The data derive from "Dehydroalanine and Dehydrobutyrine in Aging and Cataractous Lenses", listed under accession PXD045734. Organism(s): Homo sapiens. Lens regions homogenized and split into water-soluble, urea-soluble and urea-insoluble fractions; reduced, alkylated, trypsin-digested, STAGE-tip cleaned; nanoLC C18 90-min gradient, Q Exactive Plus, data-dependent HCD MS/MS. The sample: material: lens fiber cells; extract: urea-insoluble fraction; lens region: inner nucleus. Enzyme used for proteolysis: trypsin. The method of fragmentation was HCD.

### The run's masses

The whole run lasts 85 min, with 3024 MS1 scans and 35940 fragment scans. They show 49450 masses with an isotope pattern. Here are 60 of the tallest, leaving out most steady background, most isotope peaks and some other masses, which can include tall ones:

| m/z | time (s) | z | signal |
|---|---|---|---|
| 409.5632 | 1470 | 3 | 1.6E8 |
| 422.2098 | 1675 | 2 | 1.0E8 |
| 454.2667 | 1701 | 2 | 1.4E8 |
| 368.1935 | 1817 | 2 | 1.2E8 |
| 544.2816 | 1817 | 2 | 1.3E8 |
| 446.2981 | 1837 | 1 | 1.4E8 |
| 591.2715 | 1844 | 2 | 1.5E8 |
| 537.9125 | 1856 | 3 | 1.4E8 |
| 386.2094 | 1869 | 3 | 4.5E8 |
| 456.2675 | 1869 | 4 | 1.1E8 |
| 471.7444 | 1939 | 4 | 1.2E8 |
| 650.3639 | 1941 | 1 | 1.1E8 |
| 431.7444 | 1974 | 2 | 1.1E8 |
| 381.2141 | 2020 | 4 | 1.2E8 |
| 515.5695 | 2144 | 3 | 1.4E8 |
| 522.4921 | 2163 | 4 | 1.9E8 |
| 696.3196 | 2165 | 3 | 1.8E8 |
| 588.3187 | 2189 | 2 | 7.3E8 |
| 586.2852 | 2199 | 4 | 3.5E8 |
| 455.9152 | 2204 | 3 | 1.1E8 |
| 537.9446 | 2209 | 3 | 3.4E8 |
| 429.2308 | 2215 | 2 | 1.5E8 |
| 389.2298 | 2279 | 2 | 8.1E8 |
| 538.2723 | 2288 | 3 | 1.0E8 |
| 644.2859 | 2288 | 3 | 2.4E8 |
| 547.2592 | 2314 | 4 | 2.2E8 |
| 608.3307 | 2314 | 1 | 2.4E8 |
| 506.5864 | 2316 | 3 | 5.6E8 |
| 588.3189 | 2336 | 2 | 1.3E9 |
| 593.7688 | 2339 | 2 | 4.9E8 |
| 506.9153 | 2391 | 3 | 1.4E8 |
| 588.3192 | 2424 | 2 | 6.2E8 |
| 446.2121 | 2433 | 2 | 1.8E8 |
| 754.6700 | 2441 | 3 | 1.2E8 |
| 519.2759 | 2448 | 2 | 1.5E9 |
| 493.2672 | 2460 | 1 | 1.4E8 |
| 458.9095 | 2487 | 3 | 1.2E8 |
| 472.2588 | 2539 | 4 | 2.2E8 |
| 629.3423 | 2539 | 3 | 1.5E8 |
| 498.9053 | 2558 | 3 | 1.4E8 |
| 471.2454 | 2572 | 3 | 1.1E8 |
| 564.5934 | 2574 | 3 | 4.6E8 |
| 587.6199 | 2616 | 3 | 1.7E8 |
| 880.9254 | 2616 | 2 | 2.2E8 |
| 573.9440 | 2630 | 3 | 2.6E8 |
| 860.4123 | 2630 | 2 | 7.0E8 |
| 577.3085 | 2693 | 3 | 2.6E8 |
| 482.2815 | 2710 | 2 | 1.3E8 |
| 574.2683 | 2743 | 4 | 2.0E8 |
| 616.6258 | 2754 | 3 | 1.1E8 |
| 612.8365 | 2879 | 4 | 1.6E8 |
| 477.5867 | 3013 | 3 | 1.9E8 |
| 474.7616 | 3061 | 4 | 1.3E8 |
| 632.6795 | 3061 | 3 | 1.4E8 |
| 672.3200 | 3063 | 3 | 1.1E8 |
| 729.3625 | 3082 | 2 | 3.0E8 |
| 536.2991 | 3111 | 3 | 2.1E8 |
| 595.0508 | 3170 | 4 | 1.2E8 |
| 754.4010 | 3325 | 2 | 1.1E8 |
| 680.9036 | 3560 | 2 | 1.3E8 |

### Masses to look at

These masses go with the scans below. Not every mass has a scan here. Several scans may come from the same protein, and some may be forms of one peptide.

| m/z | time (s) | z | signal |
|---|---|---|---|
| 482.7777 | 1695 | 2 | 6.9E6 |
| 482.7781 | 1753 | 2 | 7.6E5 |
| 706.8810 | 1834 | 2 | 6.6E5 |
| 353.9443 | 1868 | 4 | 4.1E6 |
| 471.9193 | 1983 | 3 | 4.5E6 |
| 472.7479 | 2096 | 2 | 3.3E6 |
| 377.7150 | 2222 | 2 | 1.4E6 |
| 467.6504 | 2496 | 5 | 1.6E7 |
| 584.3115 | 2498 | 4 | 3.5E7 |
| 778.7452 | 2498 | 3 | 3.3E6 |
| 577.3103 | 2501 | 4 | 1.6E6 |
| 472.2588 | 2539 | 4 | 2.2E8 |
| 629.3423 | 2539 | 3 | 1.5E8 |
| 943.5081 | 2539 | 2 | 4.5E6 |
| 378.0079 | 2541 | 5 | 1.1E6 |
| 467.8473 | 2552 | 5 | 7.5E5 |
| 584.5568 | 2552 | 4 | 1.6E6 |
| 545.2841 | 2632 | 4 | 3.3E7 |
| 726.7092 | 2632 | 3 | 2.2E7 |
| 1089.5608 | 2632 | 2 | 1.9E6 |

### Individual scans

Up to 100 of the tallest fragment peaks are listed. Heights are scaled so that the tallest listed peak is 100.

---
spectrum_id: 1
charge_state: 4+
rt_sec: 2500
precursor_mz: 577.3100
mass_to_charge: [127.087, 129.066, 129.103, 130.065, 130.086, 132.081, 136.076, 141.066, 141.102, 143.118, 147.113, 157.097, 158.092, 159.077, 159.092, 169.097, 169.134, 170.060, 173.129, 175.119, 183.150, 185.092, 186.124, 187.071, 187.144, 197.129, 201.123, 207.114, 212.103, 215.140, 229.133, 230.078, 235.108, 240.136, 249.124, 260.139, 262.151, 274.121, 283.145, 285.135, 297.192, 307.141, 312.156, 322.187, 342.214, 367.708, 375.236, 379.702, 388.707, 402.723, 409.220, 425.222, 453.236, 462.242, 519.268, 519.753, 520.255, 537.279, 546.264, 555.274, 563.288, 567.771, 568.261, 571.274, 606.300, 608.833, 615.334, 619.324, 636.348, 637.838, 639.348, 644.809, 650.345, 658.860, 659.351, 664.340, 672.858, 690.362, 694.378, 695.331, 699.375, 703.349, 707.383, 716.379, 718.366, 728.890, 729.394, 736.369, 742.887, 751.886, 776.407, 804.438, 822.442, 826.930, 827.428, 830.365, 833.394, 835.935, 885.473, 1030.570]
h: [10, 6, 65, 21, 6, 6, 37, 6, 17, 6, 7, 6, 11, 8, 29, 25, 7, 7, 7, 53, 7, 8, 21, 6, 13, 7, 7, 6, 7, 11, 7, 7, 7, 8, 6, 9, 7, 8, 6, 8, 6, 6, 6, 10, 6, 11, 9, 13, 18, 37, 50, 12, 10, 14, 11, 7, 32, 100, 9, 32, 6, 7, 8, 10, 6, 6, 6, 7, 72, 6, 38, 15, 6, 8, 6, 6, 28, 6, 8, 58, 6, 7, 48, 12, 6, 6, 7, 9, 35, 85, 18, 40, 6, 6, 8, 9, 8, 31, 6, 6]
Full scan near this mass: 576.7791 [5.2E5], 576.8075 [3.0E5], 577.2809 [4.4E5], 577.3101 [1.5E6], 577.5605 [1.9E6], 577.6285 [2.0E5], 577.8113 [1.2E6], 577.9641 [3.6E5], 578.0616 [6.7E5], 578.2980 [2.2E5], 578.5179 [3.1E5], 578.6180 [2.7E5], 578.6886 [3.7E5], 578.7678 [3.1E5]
Proposed peptide: KEYRKPIDWGAASPAVQSFR
Est. probability: 0.99
From: Gamma-crystallin S (CRYGS, P22914)
Ions assigned: 129.066 (int. GA); 136.076 (Y immonium); 141.066 (int. AS-H2O); 141.102 (int. PA-CO); 157.097 (int. SP-CO); 158.092 (y1-NH3); 159.077 (int. AS); 159.092 (W immonium); 169.097 (int. PA); 175.119 (y1); 185.092 (int. SP); 207.114 (int. SF-CO); 235.108 (int. SF); 240.136 (b2-H2O); 260.139 (y4-H2O++); 322.187 (y2); 402.723 (y7++); 409.220 (y3); 519.268 (y4-H2O); 520.255 (y4-NH3); 537.279 (y4); 608.833 (b9++); 619.324 (y5-NH3); 636.348 (y5); 664.340 (b11-NH3++); 672.858 (b11++); 690.362 (y6-NH3); 699.375 (b12-H2O++); 707.383 (y6); 742.887 (b13-H2O++); 751.886 (b13++); 804.438 (y7); 826.930 (b15-H2O++); 827.428 (b15-NH3++); 835.935 (b15++); 885.473 (b16++); 1030.570 (b8)

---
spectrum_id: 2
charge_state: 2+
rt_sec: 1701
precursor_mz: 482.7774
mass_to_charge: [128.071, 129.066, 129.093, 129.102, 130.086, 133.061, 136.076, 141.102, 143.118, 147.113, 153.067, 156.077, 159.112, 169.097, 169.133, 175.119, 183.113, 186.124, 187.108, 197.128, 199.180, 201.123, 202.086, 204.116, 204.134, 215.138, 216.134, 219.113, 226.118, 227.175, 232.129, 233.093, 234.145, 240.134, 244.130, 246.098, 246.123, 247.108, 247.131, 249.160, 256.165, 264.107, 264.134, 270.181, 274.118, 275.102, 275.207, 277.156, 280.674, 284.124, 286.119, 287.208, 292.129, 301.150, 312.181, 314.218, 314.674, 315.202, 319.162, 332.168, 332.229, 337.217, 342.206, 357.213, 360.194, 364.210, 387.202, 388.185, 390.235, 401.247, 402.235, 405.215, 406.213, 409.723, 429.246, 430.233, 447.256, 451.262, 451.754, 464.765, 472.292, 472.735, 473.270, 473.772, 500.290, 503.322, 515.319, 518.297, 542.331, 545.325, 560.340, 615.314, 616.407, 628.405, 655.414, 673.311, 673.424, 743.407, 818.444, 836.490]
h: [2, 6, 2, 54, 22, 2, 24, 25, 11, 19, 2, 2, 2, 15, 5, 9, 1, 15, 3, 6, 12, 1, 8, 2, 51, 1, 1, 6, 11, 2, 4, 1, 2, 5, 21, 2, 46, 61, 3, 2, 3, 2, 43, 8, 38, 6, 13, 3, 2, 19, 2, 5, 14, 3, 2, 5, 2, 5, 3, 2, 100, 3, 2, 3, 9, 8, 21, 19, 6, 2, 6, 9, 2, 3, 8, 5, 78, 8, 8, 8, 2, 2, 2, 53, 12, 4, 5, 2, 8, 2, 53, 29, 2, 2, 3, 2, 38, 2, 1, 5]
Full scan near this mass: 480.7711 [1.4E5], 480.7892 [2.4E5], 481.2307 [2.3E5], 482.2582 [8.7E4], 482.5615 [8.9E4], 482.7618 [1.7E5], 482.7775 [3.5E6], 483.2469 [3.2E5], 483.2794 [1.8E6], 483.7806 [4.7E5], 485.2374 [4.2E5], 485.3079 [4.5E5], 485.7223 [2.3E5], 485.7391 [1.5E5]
Proposed peptide: QYLLDK[Carbamidomethyl]K
Est. probability: 0.70
Competing matches: another sequence or form 0.30
From: Gamma-crystallin S (CRYGS, P22914), if the peptide is right
Ions assigned: 129.102 (y1-H2O); 130.086 (y1-NH3); 136.076 (Y immonium); 147.113 (y1); 199.180 (int. LL-CO); 227.175 (int. LL); 249.160 (int. YL-CO); 264.134 (a2); 274.118 (b2-H2O); 275.102 (b2-NH3); 277.156 (int. YL); 280.674 (y4++); 292.129 (b2); 301.150 (int. DK[Carbamidomethyl]); 314.218 (y2-H2O); 315.202 (y2-NH3); 332.229 (y2); 337.217 (y5++); 387.202 (b3-H2O); 388.185 (b3-NH3); 405.215 (b3); 409.723 (b6++); 429.246 (y3-H2O); 430.233 (y3-NH3); 447.256 (y3); 473.772 (prec-H2O++); 500.290 (b4-H2O); 518.297 (b4); 542.331 (y4-H2O); 560.340 (y4); 615.314 (b5-H2O); 655.414 (y5-H2O); 673.424 (y5); 818.444 (b6); 836.490 (y6)

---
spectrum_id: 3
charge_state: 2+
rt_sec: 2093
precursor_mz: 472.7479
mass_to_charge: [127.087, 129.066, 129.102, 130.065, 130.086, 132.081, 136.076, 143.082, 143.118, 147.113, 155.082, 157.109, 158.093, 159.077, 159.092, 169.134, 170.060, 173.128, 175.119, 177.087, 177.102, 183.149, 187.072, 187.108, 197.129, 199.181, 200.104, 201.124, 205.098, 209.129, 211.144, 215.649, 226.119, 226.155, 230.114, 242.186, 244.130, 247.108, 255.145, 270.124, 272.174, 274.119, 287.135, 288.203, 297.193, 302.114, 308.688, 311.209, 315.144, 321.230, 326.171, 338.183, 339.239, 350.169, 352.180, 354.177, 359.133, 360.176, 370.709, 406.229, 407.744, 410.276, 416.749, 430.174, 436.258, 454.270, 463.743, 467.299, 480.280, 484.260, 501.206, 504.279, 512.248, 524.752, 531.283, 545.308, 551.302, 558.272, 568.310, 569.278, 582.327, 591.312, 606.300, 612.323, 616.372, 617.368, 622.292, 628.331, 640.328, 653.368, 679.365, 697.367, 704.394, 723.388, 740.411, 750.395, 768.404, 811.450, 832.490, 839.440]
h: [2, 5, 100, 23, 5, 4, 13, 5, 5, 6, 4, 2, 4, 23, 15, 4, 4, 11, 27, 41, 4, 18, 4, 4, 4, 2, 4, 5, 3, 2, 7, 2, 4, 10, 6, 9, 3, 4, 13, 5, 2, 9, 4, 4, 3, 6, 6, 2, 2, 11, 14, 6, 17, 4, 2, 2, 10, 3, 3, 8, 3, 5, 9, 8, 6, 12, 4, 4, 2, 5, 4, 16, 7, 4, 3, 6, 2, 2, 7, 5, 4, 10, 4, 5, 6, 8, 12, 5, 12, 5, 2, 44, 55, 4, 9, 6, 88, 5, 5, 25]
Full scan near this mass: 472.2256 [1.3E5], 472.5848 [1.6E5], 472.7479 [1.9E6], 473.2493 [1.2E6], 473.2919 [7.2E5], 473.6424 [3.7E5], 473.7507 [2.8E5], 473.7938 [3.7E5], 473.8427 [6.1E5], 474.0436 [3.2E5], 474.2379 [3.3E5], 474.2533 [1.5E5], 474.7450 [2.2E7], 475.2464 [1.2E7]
Proposed peptide: KPIDWGAAS
Est. probability: 0.99
From: Gamma-crystallin S (CRYGS, P22914)
Ions assigned: 159.077 (y2-H2O); 159.092 (W immonium); 177.087 (y2); 200.104 (int. GAA); 209.129 (b2-NH3); 226.155 (b2); 230.114 (y3-H2O); 287.135 (y4-H2O); 315.144 (int. WGA); 321.230 (b3-H2O); 326.171 (int. PID); 339.239 (b3); 359.133 (int. DWG); 430.174 (int. DWGA); 436.258 (b4-H2O); 454.270 (b4); 463.743 (prec-H2O++); 512.248 (int. PIDW); 697.367 (b6); 740.411 (a7); 750.395 (b7-H2O); 768.404 (b7); 811.450 (a8); 839.440 (b8)

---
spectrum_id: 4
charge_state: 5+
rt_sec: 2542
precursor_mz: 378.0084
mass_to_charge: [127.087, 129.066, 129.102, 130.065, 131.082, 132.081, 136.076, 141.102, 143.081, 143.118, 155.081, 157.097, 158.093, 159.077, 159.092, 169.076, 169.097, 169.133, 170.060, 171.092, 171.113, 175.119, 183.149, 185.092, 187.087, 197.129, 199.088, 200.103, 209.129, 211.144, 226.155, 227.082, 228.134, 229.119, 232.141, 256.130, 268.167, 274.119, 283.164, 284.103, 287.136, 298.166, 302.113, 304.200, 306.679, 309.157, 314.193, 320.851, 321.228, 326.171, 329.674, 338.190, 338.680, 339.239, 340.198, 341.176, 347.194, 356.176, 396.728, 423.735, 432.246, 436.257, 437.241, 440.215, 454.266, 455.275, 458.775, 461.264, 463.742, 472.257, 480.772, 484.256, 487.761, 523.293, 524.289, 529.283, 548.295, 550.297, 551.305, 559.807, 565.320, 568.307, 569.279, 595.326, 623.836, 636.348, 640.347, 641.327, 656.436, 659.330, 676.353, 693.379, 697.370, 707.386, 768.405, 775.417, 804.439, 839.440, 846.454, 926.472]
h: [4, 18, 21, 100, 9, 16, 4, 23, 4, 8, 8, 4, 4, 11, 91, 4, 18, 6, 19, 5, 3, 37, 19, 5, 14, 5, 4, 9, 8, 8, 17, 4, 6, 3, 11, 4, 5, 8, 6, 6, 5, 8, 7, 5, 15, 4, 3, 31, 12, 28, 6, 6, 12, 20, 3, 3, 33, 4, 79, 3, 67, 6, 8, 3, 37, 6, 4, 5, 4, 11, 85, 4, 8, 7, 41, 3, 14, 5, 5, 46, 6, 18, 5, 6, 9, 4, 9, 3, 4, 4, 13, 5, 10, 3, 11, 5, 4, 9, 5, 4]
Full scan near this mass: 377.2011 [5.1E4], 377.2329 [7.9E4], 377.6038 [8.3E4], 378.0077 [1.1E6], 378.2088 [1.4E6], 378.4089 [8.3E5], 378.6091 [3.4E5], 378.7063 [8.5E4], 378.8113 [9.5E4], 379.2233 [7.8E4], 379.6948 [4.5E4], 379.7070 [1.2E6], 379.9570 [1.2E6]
Against scan 3, this peptide measures about 941.52 Da heavier. The peaks in common include that scan's b2, b3, b4, b6, b7 and b8.
Proposed peptide: KPIDWGAASPAVQSFRR
Est. probability: 0.99
From: Gamma-crystallin S (CRYGS, P22914)
Ions assigned: 129.066 (int. GA); 131.082 (int. AS-CO); 141.102 (int. PA-CO); 143.081 (int. AA); 143.118 (int. AV-CO); 157.097 (int. SP-CO); 158.093 (y1-NH3); 159.077 (int. AS); 159.092 (W immonium); 169.097 (int. PA); 171.113 (int. AV); 175.119 (y1); 183.149 (int. PI-CO); 185.092 (int. SP); 200.103 (int. GAA); 209.129 (b2-NH3); 211.144 (int. PI); 226.155 (b2); 228.134 (int. VQ); 229.119 (int. ID); 256.130 (int. ASP); 268.167 (int. PAV); 274.119 (int. DW-CO); 283.164 (y4++); 287.136 (int. GAAS); 302.113 (int. DW); 314.193 (y2-NH3); 320.851 (y8+++); 321.228 (b3-H2O); 326.171 (int. PID); 338.190 (y5-H2O++); 338.680 (y5-NH3++); 339.239 (b3); 347.194 (y5++); 396.728 (y6++); 423.735 (y7-NH3++); 432.246 (y7++); 436.257 (b4-H2O); 437.241 (b4-NH3); 454.266 (b4); 461.264 (y3-NH3); 463.742 (b9++); 472.257 (y8-NH3++); 480.772 (y8++); 524.289 (y9++); 548.295 (y4-NH3); 559.807 (y10++); 565.320 (y4); 595.326 (y11++); 623.836 (y12++); 640.347 (b5); 676.353 (y5-NH3); 693.379 (y5); 697.370 (b6); 768.405 (b7); 775.417 (y6-NH3); 839.440 (b8); 846.454 (y7-NH3); 926.472 (b9)

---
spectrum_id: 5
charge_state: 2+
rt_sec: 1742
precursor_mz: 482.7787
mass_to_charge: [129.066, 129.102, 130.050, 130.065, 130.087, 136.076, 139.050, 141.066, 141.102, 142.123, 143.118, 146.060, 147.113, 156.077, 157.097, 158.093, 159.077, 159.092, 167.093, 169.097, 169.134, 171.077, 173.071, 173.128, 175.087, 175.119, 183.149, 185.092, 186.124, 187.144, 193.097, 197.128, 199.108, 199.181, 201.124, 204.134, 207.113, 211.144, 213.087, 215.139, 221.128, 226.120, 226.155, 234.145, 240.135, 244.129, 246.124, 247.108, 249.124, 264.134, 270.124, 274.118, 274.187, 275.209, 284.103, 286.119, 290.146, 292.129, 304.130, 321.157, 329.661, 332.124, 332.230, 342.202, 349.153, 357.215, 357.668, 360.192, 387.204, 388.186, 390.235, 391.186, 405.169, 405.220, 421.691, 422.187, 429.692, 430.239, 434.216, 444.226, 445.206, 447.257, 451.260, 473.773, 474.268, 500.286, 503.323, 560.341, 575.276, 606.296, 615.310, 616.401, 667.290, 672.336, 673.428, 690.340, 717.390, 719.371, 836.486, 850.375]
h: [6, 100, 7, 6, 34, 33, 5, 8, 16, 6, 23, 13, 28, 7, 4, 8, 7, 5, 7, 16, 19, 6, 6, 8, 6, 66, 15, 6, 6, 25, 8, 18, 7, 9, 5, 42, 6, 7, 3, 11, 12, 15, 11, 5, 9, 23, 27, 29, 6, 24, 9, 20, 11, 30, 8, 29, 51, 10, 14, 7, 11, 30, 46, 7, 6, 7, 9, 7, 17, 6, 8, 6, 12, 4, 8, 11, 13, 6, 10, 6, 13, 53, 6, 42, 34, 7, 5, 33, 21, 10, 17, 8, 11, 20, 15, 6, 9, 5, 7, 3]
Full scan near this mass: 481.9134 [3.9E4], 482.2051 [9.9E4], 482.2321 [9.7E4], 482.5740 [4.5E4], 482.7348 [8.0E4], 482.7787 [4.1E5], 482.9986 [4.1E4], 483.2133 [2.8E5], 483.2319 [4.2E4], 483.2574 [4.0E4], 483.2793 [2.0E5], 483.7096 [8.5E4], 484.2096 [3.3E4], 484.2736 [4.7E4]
Proposed peptide: QYLLDK[Carbamidomethyl]K
Est. probability: 0.45
Competing matches: QYLLD[Carbamidomethyl]KK 0.25; another sequence or form 0.30
The fragments leave the site open.
From: Gamma-crystallin S (CRYGS, P22914), if the peptide is right
Ions assigned (first sequence): 129.102 (y1-H2O); 130.087 (y1-NH3); 136.076 (Y immonium); 147.113 (y1); 264.134 (a2); 274.118 (b2-H2O); 292.129 (b2); 332.230 (y2); 342.202 (int. LLD); 387.204 (b3-H2O); 388.186 (b3-NH3); 447.257 (y3); 473.773 (prec-H2O++); 474.268 (prec-NH3++); 500.286 (b4-H2O); 560.341 (y4); 615.310 (b5-H2O); 673.428 (y5); 836.486 (y6)

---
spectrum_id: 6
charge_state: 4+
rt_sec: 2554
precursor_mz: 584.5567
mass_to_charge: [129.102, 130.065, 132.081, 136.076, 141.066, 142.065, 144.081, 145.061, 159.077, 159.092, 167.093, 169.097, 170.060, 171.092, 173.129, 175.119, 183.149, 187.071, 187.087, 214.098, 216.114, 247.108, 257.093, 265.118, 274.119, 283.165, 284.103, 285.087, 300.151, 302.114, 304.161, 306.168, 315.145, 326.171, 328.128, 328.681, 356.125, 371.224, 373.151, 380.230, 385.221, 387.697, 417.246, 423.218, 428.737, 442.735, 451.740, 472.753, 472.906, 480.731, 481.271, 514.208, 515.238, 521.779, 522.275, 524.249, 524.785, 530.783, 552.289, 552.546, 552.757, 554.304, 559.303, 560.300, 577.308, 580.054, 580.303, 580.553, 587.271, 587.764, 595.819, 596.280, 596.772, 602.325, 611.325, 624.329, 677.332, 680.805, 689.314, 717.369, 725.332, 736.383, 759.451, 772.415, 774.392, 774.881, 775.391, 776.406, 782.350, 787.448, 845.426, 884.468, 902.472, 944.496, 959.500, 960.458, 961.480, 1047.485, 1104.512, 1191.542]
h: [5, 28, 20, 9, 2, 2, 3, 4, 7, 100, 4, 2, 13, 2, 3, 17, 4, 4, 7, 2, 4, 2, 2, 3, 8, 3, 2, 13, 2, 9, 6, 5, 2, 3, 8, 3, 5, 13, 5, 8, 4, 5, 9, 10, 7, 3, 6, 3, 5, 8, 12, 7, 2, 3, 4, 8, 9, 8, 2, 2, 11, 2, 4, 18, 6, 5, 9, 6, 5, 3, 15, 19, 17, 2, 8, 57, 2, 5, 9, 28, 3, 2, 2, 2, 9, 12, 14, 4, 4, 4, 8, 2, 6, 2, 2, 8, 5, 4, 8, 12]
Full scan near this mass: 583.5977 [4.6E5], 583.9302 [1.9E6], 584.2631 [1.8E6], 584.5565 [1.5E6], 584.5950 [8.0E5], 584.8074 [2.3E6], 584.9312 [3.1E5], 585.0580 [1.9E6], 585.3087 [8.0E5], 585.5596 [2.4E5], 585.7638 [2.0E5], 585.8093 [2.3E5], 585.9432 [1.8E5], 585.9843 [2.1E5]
Proposed peptide: EYRKPIDWGAASPAVQ[Deamidated]SFRR
Est. probability: 0.95
From: Gamma-crystallin S (CRYGS, P22914)
Ions assigned: 136.076 (Y immonium); 141.066 (int. AS-H2O); 159.077 (int. AS); 159.092 (W immonium); 169.097 (int. PA); 175.119 (y1); 265.118 (a2); 274.119 (int. DW-CO); 283.165 (y4++); 302.114 (int. DW); 315.145 (int. WGA); 326.171 (int. PID); 328.681 (b5-H2O++); 385.221 (b6-H2O++); 442.735 (b7-H2O++); 451.740 (b7++); 472.753 (y8-NH3++); 481.271 (y8++); 524.785 (y9++); 559.303 (b4-H2O); 560.300 (y10++); 577.308 (b4); 580.054 (prec-H2O++++); 580.303 (prec-NH3++++); 580.553 (prec-NH3++++ isotope); 595.819 (y11++); 624.329 (y12++); 677.332 (y5-NH3); 717.369 (y13++); 759.451 (a6); 774.881 (y14++); 776.406 (y6-NH3); 787.448 (b6); 884.468 (b7-H2O); 902.472 (b7); 944.496 (y8-NH3)

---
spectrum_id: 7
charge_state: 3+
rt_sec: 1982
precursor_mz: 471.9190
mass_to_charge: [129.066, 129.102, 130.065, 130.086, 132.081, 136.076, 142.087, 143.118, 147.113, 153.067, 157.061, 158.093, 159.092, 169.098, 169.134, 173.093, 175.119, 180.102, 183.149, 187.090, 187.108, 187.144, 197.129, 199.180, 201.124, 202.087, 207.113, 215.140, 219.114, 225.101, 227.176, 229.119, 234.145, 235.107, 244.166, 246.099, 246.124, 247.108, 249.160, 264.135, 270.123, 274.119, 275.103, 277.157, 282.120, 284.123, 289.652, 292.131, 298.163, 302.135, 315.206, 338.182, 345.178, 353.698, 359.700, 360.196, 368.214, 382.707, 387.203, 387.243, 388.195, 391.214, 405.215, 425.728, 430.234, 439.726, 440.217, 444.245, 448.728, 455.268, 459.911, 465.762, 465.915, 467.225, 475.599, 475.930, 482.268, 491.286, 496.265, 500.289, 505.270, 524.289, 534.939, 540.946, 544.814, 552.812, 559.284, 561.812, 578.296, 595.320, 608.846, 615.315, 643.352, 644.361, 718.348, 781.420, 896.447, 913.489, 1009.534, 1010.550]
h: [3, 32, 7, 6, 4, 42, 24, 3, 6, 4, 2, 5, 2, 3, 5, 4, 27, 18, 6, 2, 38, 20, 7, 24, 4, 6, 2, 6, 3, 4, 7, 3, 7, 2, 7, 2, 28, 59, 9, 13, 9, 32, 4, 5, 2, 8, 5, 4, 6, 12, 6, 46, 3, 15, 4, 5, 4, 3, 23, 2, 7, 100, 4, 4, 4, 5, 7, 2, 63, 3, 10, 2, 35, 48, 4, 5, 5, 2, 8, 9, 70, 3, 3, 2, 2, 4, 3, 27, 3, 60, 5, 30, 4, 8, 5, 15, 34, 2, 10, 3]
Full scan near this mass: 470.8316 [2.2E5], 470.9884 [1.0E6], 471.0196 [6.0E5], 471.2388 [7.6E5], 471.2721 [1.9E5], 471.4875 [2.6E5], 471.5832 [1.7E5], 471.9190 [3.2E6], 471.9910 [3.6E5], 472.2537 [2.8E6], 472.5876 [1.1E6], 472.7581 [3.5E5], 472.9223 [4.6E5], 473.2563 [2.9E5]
Proposed peptide: QYLLDK[Carboxymethyl]KEYR
Est. probability: 0.75
Competing matches: another sequence or form 0.25
From: Gamma-crystallin S (CRYGS, P22914), if the peptide is right
Ions assigned: 136.076 (Y immonium); 158.093 (y1-NH3); 175.119 (y1); 199.180 (int. LL-CO); 201.124 (int. LD-CO); 227.176 (int. LL); 229.119 (int. LD); 249.160 (int. YL-CO); 264.135 (a2); 274.119 (b2-H2O); 275.103 (b2-NH3); 277.157 (int. YL); 289.652 (y4-NH3++); 292.131 (b2); 298.163 (y4++); 302.135 (int. DK[Carboxymethyl]); 338.182 (y2); 387.203 (b3-H2O); 391.214 (y5++); 405.215 (b3); 439.726 (y6-H2O++); 440.217 (y6-NH3++); 444.245 (int. K[Carboxymethyl]KE); 448.728 (y6++); 465.915 (prec-H2O+++); 467.225 (y3); 496.265 (y7-H2O++); 500.289 (b4-H2O); 505.270 (y7++); 552.812 (y8-H2O++); 561.812 (y8++); 578.296 (y4-NH3); 595.320 (y4); 615.315 (b5-H2O); 781.420 (y5); 896.447 (y6); 1009.534 (y7)

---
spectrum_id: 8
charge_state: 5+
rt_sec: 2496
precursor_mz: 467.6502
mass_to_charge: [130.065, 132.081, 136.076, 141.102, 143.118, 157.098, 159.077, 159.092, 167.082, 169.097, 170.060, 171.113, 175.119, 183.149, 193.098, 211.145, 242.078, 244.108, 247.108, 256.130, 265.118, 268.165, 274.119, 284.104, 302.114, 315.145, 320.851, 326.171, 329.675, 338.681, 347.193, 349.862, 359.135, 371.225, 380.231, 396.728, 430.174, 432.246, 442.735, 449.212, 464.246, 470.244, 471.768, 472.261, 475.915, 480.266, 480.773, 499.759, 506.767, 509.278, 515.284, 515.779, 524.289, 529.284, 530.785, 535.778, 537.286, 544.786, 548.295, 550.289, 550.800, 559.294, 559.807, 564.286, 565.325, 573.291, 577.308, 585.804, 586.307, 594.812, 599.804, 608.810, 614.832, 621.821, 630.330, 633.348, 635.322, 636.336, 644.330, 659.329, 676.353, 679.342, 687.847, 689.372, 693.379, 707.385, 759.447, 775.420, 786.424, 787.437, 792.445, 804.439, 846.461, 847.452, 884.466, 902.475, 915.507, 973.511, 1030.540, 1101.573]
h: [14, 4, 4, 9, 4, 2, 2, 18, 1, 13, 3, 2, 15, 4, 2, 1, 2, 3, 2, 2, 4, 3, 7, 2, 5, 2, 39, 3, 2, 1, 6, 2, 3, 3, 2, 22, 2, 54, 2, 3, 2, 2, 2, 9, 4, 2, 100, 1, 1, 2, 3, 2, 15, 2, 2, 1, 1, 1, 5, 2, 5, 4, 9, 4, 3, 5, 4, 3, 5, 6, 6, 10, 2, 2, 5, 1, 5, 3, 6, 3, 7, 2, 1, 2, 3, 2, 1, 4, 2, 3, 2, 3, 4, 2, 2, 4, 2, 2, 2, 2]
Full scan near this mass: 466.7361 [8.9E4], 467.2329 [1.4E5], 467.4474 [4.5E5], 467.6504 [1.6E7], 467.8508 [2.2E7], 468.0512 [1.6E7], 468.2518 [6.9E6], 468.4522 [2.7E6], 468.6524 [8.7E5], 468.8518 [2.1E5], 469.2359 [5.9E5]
Against scan 6, the neutral mass is about 0.98 Da lighter. The peaks in common include scan 6's b4, b7 and y1. Shifted by that mass, divided by the ion's charge: that scan's y8++ to 480.773, y9++ to 524.289, y10++ to 559.807.
Proposed peptide: EYRKPIDWGAASPAVQSFRR
Est. probability: 0.99
From: Gamma-crystallin S (CRYGS, P22914)
Ions assigned: 136.076 (Y immonium); 141.102 (int. PA-CO); 143.118 (int. AV-CO); 159.077 (int. AS); 159.092 (W immonium); 169.097 (int. PA); 171.113 (int. AV); 175.119 (y1); 183.149 (int. PI-CO); 211.145 (int. PI); 244.108 (int. WG); 256.130 (int. ASP); 265.118 (a2); 268.165 (int. PAV); 274.119 (int. DW-CO); 302.114 (int. DW); 315.145 (int. WGA); 320.851 (y8+++); 326.171 (int. PID); 338.681 (y5-NH3++); 347.193 (y5++); 349.862 (y9+++); 359.135 (int. DWG); 396.728 (y6++); 430.174 (int. DWGA); 432.246 (y7++); 442.735 (b7-H2O++); 449.212 (b3); 464.246 (prec-NH3^5); 471.768 (y8-H2O++); 472.261 (y8-NH3++); 480.773 (y8++); 515.284 (y9-H2O++); 515.779 (y9-NH3++); 524.289 (y9++); 535.778 (b8-H2O++); 544.786 (b8++); 548.295 (y4-NH3); 550.800 (y10-H2O++); 559.294 (b4-H2O); 559.807 (y10++); 564.286 (b9-H2O++); 565.325 (y4); 573.291 (b9++); 577.308 (b4); 599.804 (b10-H2O++); 608.810 (b10++); 614.832 (y12-H2O++); 630.330 (int. PAVQSF); 635.322 (b11-H2O++); 644.330 (b11++); 676.353 (y5-NH3); 687.847 (b12++); 693.379 (y5); 775.420 (y6-NH3); 792.445 (y6); 846.461 (y7-NH3); 884.466 (b7-H2O); 902.475 (b7); 1030.540 (y9-NH3); 1101.573 (y10-NH3)

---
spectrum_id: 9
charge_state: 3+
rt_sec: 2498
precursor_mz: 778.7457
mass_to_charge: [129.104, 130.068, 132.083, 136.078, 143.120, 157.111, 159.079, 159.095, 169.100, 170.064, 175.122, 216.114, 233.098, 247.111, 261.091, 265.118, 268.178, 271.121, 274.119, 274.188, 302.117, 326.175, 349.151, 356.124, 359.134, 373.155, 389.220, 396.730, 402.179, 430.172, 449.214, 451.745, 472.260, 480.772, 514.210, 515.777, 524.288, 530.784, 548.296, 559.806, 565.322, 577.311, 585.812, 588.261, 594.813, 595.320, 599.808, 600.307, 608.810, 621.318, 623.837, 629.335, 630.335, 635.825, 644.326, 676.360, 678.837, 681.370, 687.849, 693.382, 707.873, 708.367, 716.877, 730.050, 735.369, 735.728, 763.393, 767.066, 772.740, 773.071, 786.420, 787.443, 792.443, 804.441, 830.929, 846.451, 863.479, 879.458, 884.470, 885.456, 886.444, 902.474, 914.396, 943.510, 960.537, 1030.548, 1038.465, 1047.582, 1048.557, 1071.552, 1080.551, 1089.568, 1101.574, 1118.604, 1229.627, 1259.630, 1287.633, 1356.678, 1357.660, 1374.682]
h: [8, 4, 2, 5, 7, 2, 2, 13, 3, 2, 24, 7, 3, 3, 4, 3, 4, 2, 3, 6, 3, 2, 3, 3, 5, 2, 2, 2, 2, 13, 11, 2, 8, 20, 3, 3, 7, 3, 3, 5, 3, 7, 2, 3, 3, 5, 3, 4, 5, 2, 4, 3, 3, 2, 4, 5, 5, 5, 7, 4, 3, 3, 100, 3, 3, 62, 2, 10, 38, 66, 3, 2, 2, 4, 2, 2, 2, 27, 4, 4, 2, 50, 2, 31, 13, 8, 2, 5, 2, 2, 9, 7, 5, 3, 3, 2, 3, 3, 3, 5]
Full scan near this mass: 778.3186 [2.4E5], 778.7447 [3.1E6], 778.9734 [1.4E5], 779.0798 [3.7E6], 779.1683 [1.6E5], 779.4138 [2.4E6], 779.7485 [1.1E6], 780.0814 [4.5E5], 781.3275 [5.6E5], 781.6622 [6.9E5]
The same neutral mass as scan 8, at another charge and at about the same time. The peaks in common include that scan's y1, y4, y5, y6, y6++, y8++, y9++ and y10++.
Proposed peptide: EYRKPIDWGAASPAVQSFRR
Est. probability: 0.99
From: Gamma-crystallin S (CRYGS, P22914)
Ions assigned: 136.078 (Y immonium); 159.095 (W immonium); 175.122 (y1); 265.118 (a2); 359.134 (int. DWG); 396.730 (y6++); 430.172 (int. DWGA); 449.214 (b3); 451.745 (b7++); 472.260 (y8-NH3++); 480.772 (y8++); 515.777 (y9-NH3++); 524.288 (y9++); 548.296 (y4-NH3); 559.806 (y10++); 565.322 (y4); 577.311 (b4); 595.320 (y11++); 599.808 (b10-H2O++); 600.307 (b10-NH3++); 608.810 (b10++); 623.837 (y12++); 629.335 (y17+++); 635.825 (b11-NH3++); 644.326 (b11++); 676.360 (y5-NH3); 678.837 (b12-H2O++); 681.370 (y18+++); 687.849 (b12++); 693.382 (y5); 707.873 (y13-H2O++); 708.367 (y13-NH3++); 716.877 (y13++); 735.728 (y19+++); 772.740 (prec-H2O+++); 773.071 (prec-NH3+++); 787.443 (b6); 792.443 (y6); 830.929 (y15++); 846.451 (y7-NH3); 863.479 (y7); 879.458 (y16++); 884.470 (b7-H2O); 885.456 (b16++); 902.474 (b7); 943.510 (y17++); 960.537 (y8); 1030.548 (y9-NH3); 1047.582 (y9); 1071.552 (b19-H2O++); 1080.551 (b19++); 1101.574 (y10-NH3); 1118.604 (y10); 1229.627 (y12-NH3); 1287.633 (b11); 1356.678 (b12-H2O); 1357.660 (b12-NH3); 1374.682 (b12)

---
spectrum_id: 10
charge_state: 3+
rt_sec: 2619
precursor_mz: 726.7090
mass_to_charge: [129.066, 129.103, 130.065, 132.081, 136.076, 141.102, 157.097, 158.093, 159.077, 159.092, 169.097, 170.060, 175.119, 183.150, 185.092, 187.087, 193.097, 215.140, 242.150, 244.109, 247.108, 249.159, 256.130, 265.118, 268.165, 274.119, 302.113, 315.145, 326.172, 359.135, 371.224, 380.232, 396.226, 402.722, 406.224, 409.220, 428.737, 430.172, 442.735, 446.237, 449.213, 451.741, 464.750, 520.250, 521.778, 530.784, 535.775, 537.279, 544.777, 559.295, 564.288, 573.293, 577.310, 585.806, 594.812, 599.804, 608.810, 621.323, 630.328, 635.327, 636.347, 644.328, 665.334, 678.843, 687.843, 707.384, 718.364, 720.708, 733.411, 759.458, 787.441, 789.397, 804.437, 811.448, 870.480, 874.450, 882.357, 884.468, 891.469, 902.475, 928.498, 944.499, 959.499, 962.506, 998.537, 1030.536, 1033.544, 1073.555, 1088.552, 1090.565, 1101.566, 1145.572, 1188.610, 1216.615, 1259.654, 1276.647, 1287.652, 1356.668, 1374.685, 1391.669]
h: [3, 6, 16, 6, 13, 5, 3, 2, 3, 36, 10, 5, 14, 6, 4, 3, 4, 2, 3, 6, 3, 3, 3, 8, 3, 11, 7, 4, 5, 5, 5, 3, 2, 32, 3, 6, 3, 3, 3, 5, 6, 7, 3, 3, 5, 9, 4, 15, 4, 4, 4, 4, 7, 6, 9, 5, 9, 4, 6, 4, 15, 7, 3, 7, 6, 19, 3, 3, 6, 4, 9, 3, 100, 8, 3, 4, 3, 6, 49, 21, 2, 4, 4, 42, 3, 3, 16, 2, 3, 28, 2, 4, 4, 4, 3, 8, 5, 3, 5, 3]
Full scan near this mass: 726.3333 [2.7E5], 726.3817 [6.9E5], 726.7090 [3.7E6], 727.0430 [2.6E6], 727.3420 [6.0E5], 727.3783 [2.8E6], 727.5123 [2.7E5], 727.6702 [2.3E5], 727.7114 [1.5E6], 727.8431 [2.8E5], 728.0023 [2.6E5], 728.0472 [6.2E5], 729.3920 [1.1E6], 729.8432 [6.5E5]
Against scan 1, the neutral mass is about 128.11 Da lighter. The peaks in common include that scan's y1, y3, y4, y5, y6, y7 and y7++. Moved by the same mass, divided by the ion's charge: that scan's b8 to 902.475 (b7 here), b9++ to 544.777 (b8++ here), b11++ to 608.810 (b10++ here), b13++ to 687.843 (b12++ here).
Proposed peptide: EYRKPIDWGAASPAVQSFR
Est. probability: 0.99
From: Gamma-crystallin S (CRYGS, P22914)
Ions assigned: 129.066 (int. GA); 136.076 (Y immonium); 141.102 (int. PA-CO); 157.097 (int. SP-CO); 158.093 (y1-NH3); 159.077 (int. AS); 159.092 (W immonium); 169.097 (int. PA); 175.119 (y1); 185.092 (int. SP); 244.109 (int. WG); 256.130 (int. ASP); 265.118 (a2); 268.165 (int. PAV); 274.119 (int. DW-CO); 302.113 (int. DW); 315.145 (int. WGA); 326.172 (int. PID); 359.135 (int. DWG); 396.226 (int. PAVQ); 402.722 (y7++); 409.220 (y3); 430.172 (int. DWGA); 442.735 (b7-H2O++); 446.237 (y8++); 449.213 (b3); 451.741 (b7++); 520.250 (y4-NH3); 535.775 (b8-H2O++); 537.279 (y4); 544.777 (b8++); 559.295 (b4-H2O); 564.288 (b9-H2O++); 573.293 (b9++); 577.310 (b4); 599.804 (b10-H2O++); 608.810 (b10++); 630.328 (int. PAVQSF); 635.327 (b11-H2O++); 636.347 (y5); 644.328 (b11++); 678.843 (b12-H2O++); 687.843 (b12++); 707.384 (y6); 720.708 (prec-H2O+++); 787.441 (b6); 804.437 (y7); 874.450 (y8-NH3); 884.468 (b7-H2O); 891.469 (y8); 902.475 (b7); 944.499 (y9-H2O); 962.506 (y9); 1033.544 (y10); 1088.552 (b8); 1090.565 (y11); 1145.572 (b9); 1188.610 (a10); 1216.615 (b10); 1259.654 (a11); 1276.647 (y12); 1287.652 (b11); 1356.668 (b12-H2O); 1374.685 (b12); 1391.669 (y13)

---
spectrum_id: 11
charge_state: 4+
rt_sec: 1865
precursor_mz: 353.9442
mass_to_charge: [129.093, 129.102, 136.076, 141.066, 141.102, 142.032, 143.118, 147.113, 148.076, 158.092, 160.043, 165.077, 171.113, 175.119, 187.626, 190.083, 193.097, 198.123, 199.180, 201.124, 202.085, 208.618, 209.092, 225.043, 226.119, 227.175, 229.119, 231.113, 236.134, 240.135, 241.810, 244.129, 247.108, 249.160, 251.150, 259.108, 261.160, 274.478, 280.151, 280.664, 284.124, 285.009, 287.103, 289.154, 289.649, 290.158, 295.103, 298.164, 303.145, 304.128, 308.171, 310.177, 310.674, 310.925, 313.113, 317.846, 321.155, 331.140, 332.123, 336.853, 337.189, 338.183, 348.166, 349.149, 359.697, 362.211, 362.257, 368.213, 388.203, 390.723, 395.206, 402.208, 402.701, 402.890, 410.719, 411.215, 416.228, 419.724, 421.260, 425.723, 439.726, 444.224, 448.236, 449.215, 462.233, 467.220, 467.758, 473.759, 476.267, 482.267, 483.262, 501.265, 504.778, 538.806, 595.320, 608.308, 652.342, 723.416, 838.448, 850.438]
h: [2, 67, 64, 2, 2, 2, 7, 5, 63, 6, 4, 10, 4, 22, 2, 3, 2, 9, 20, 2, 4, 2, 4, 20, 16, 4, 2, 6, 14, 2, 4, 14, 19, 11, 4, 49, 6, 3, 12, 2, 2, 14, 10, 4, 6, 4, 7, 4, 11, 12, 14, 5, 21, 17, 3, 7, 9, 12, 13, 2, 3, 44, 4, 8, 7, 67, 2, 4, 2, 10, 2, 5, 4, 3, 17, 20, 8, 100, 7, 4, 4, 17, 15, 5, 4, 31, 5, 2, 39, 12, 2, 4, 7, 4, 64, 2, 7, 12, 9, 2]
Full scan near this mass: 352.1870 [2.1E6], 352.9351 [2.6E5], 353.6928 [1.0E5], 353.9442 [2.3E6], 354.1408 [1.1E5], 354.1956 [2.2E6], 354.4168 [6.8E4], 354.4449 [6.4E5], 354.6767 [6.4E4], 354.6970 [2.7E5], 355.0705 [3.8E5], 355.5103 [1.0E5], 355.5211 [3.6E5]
Proposed peptide: no peptide assigned

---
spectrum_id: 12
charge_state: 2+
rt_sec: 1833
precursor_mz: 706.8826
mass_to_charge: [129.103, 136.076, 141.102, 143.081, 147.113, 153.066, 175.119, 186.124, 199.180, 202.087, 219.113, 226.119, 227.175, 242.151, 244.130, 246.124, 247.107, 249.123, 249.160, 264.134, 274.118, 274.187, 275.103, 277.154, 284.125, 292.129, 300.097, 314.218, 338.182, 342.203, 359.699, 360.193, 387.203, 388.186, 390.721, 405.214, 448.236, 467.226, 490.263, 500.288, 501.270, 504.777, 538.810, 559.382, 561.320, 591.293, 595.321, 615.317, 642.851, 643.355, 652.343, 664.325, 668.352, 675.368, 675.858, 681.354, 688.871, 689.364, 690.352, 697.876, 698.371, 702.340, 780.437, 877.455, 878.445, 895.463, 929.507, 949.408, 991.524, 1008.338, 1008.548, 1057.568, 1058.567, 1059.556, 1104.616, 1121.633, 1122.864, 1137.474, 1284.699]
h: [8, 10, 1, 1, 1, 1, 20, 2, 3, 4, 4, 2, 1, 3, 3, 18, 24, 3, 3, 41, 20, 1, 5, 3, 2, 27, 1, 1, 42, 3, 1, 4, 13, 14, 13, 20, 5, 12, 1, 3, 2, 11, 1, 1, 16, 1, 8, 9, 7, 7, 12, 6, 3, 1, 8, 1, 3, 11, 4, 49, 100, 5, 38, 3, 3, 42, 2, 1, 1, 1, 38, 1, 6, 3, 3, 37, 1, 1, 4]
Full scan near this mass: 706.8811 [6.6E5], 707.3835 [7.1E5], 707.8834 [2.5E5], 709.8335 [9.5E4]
Proposed peptide: QYLLDKK[Carbamidomethyl]EYR
Est. probability: 0.40
Competing matches: QYLLDK[Carbamidomethyl]KEYR 0.30; another sequence or form 0.30
The fragments leave the site open.
From: Gamma-crystallin S (CRYGS, P22914), if the peptide is right
Ions assigned (first sequence): 136.076 (Y immonium); 175.119 (y1); 199.180 (int. LL-CO); 227.175 (int. LL); 244.130 (int. DK); 249.160 (int. YL-CO); 264.134 (a2); 274.118 (b2-H2O); 275.103 (b2-NH3); 277.154 (int. YL); 292.129 (b2); 314.218 (int. KK[Carbamidomethyl]); 338.182 (y2); 342.203 (int. LLD); 387.203 (b3-H2O); 388.186 (b3-NH3); 390.721 (y5++); 405.214 (b3); 448.236 (y6++); 467.226 (y3); 500.288 (b4-H2O); 501.270 (b4-NH3); 504.777 (y7++); 561.320 (y8++); 615.317 (b5-H2O); 642.851 (y9++); 643.355 (y9++ isotope); 652.343 (y4); 697.876 (prec-H2O++); 698.371 (prec-NH3++); 780.437 (y5); 877.455 (y6-H2O); 878.445 (y6-NH3); 895.463 (y6); 929.507 (b7-NH3); 991.524 (y7-NH3); 1008.548 (y7); 1057.568 (b8-H2O); 1121.633 (y8); 1284.699 (y9)

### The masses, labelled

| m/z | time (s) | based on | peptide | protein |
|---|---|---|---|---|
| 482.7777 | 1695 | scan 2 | QYLLDK[Carbamidomethyl]K (uncertain) | CRYGS, if the peptide is right |
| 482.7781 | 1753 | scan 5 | QYLLDK[Carbamidomethyl]K (only a guess) | CRYGS, if the peptide is right |
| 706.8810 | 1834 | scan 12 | QYLLDKK[Carbamidomethyl]EYR (only a guess) | CRYGS, if the peptide is right |
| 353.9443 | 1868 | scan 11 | unlabelled | - |
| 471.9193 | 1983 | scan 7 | QYLLDK[Carboxymethyl]KEYR (uncertain) | CRYGS, if the peptide is right |
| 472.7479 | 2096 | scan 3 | KPIDWGAAS | CRYGS |
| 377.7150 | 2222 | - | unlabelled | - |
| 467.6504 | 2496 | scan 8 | EYRKPIDWGAASPAVQSFRR | CRYGS |
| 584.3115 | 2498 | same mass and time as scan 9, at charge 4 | EYRKPIDWGAASPAVQSFRR | CRYGS |
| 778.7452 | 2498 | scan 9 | EYRKPIDWGAASPAVQSFRR | CRYGS |
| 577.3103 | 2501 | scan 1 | KEYRKPIDWGAASPAVQSFR | CRYGS |
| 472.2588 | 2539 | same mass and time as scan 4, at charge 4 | KPIDWGAASPAVQSFRR | CRYGS |
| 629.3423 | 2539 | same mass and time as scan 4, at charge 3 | KPIDWGAASPAVQSFRR | CRYGS |
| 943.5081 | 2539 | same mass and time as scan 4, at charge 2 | KPIDWGAASPAVQSFRR | CRYGS |
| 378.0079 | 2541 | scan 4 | KPIDWGAASPAVQSFRR | CRYGS |
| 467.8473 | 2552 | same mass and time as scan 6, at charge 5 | EYRKPIDWGAASPAVQ[Deamidated]SFRR | CRYGS |
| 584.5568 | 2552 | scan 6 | EYRKPIDWGAASPAVQ[Deamidated]SFRR | CRYGS |
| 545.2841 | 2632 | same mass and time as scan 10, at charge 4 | EYRKPIDWGAASPAVQSFR | CRYGS |
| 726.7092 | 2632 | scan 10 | EYRKPIDWGAASPAVQSFR | CRYGS |
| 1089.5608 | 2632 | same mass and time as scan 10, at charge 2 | EYRKPIDWGAASPAVQSFR | CRYGS |

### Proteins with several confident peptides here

- Scans 1, 3, 4, 6, 8, 9 and 10: 5 peptides of Gamma-crystallin S (CRYGS, P22914). These scans cover residues 155-175 of its 178 residues. Scans 2, 5, 7 and 12 may belong here too.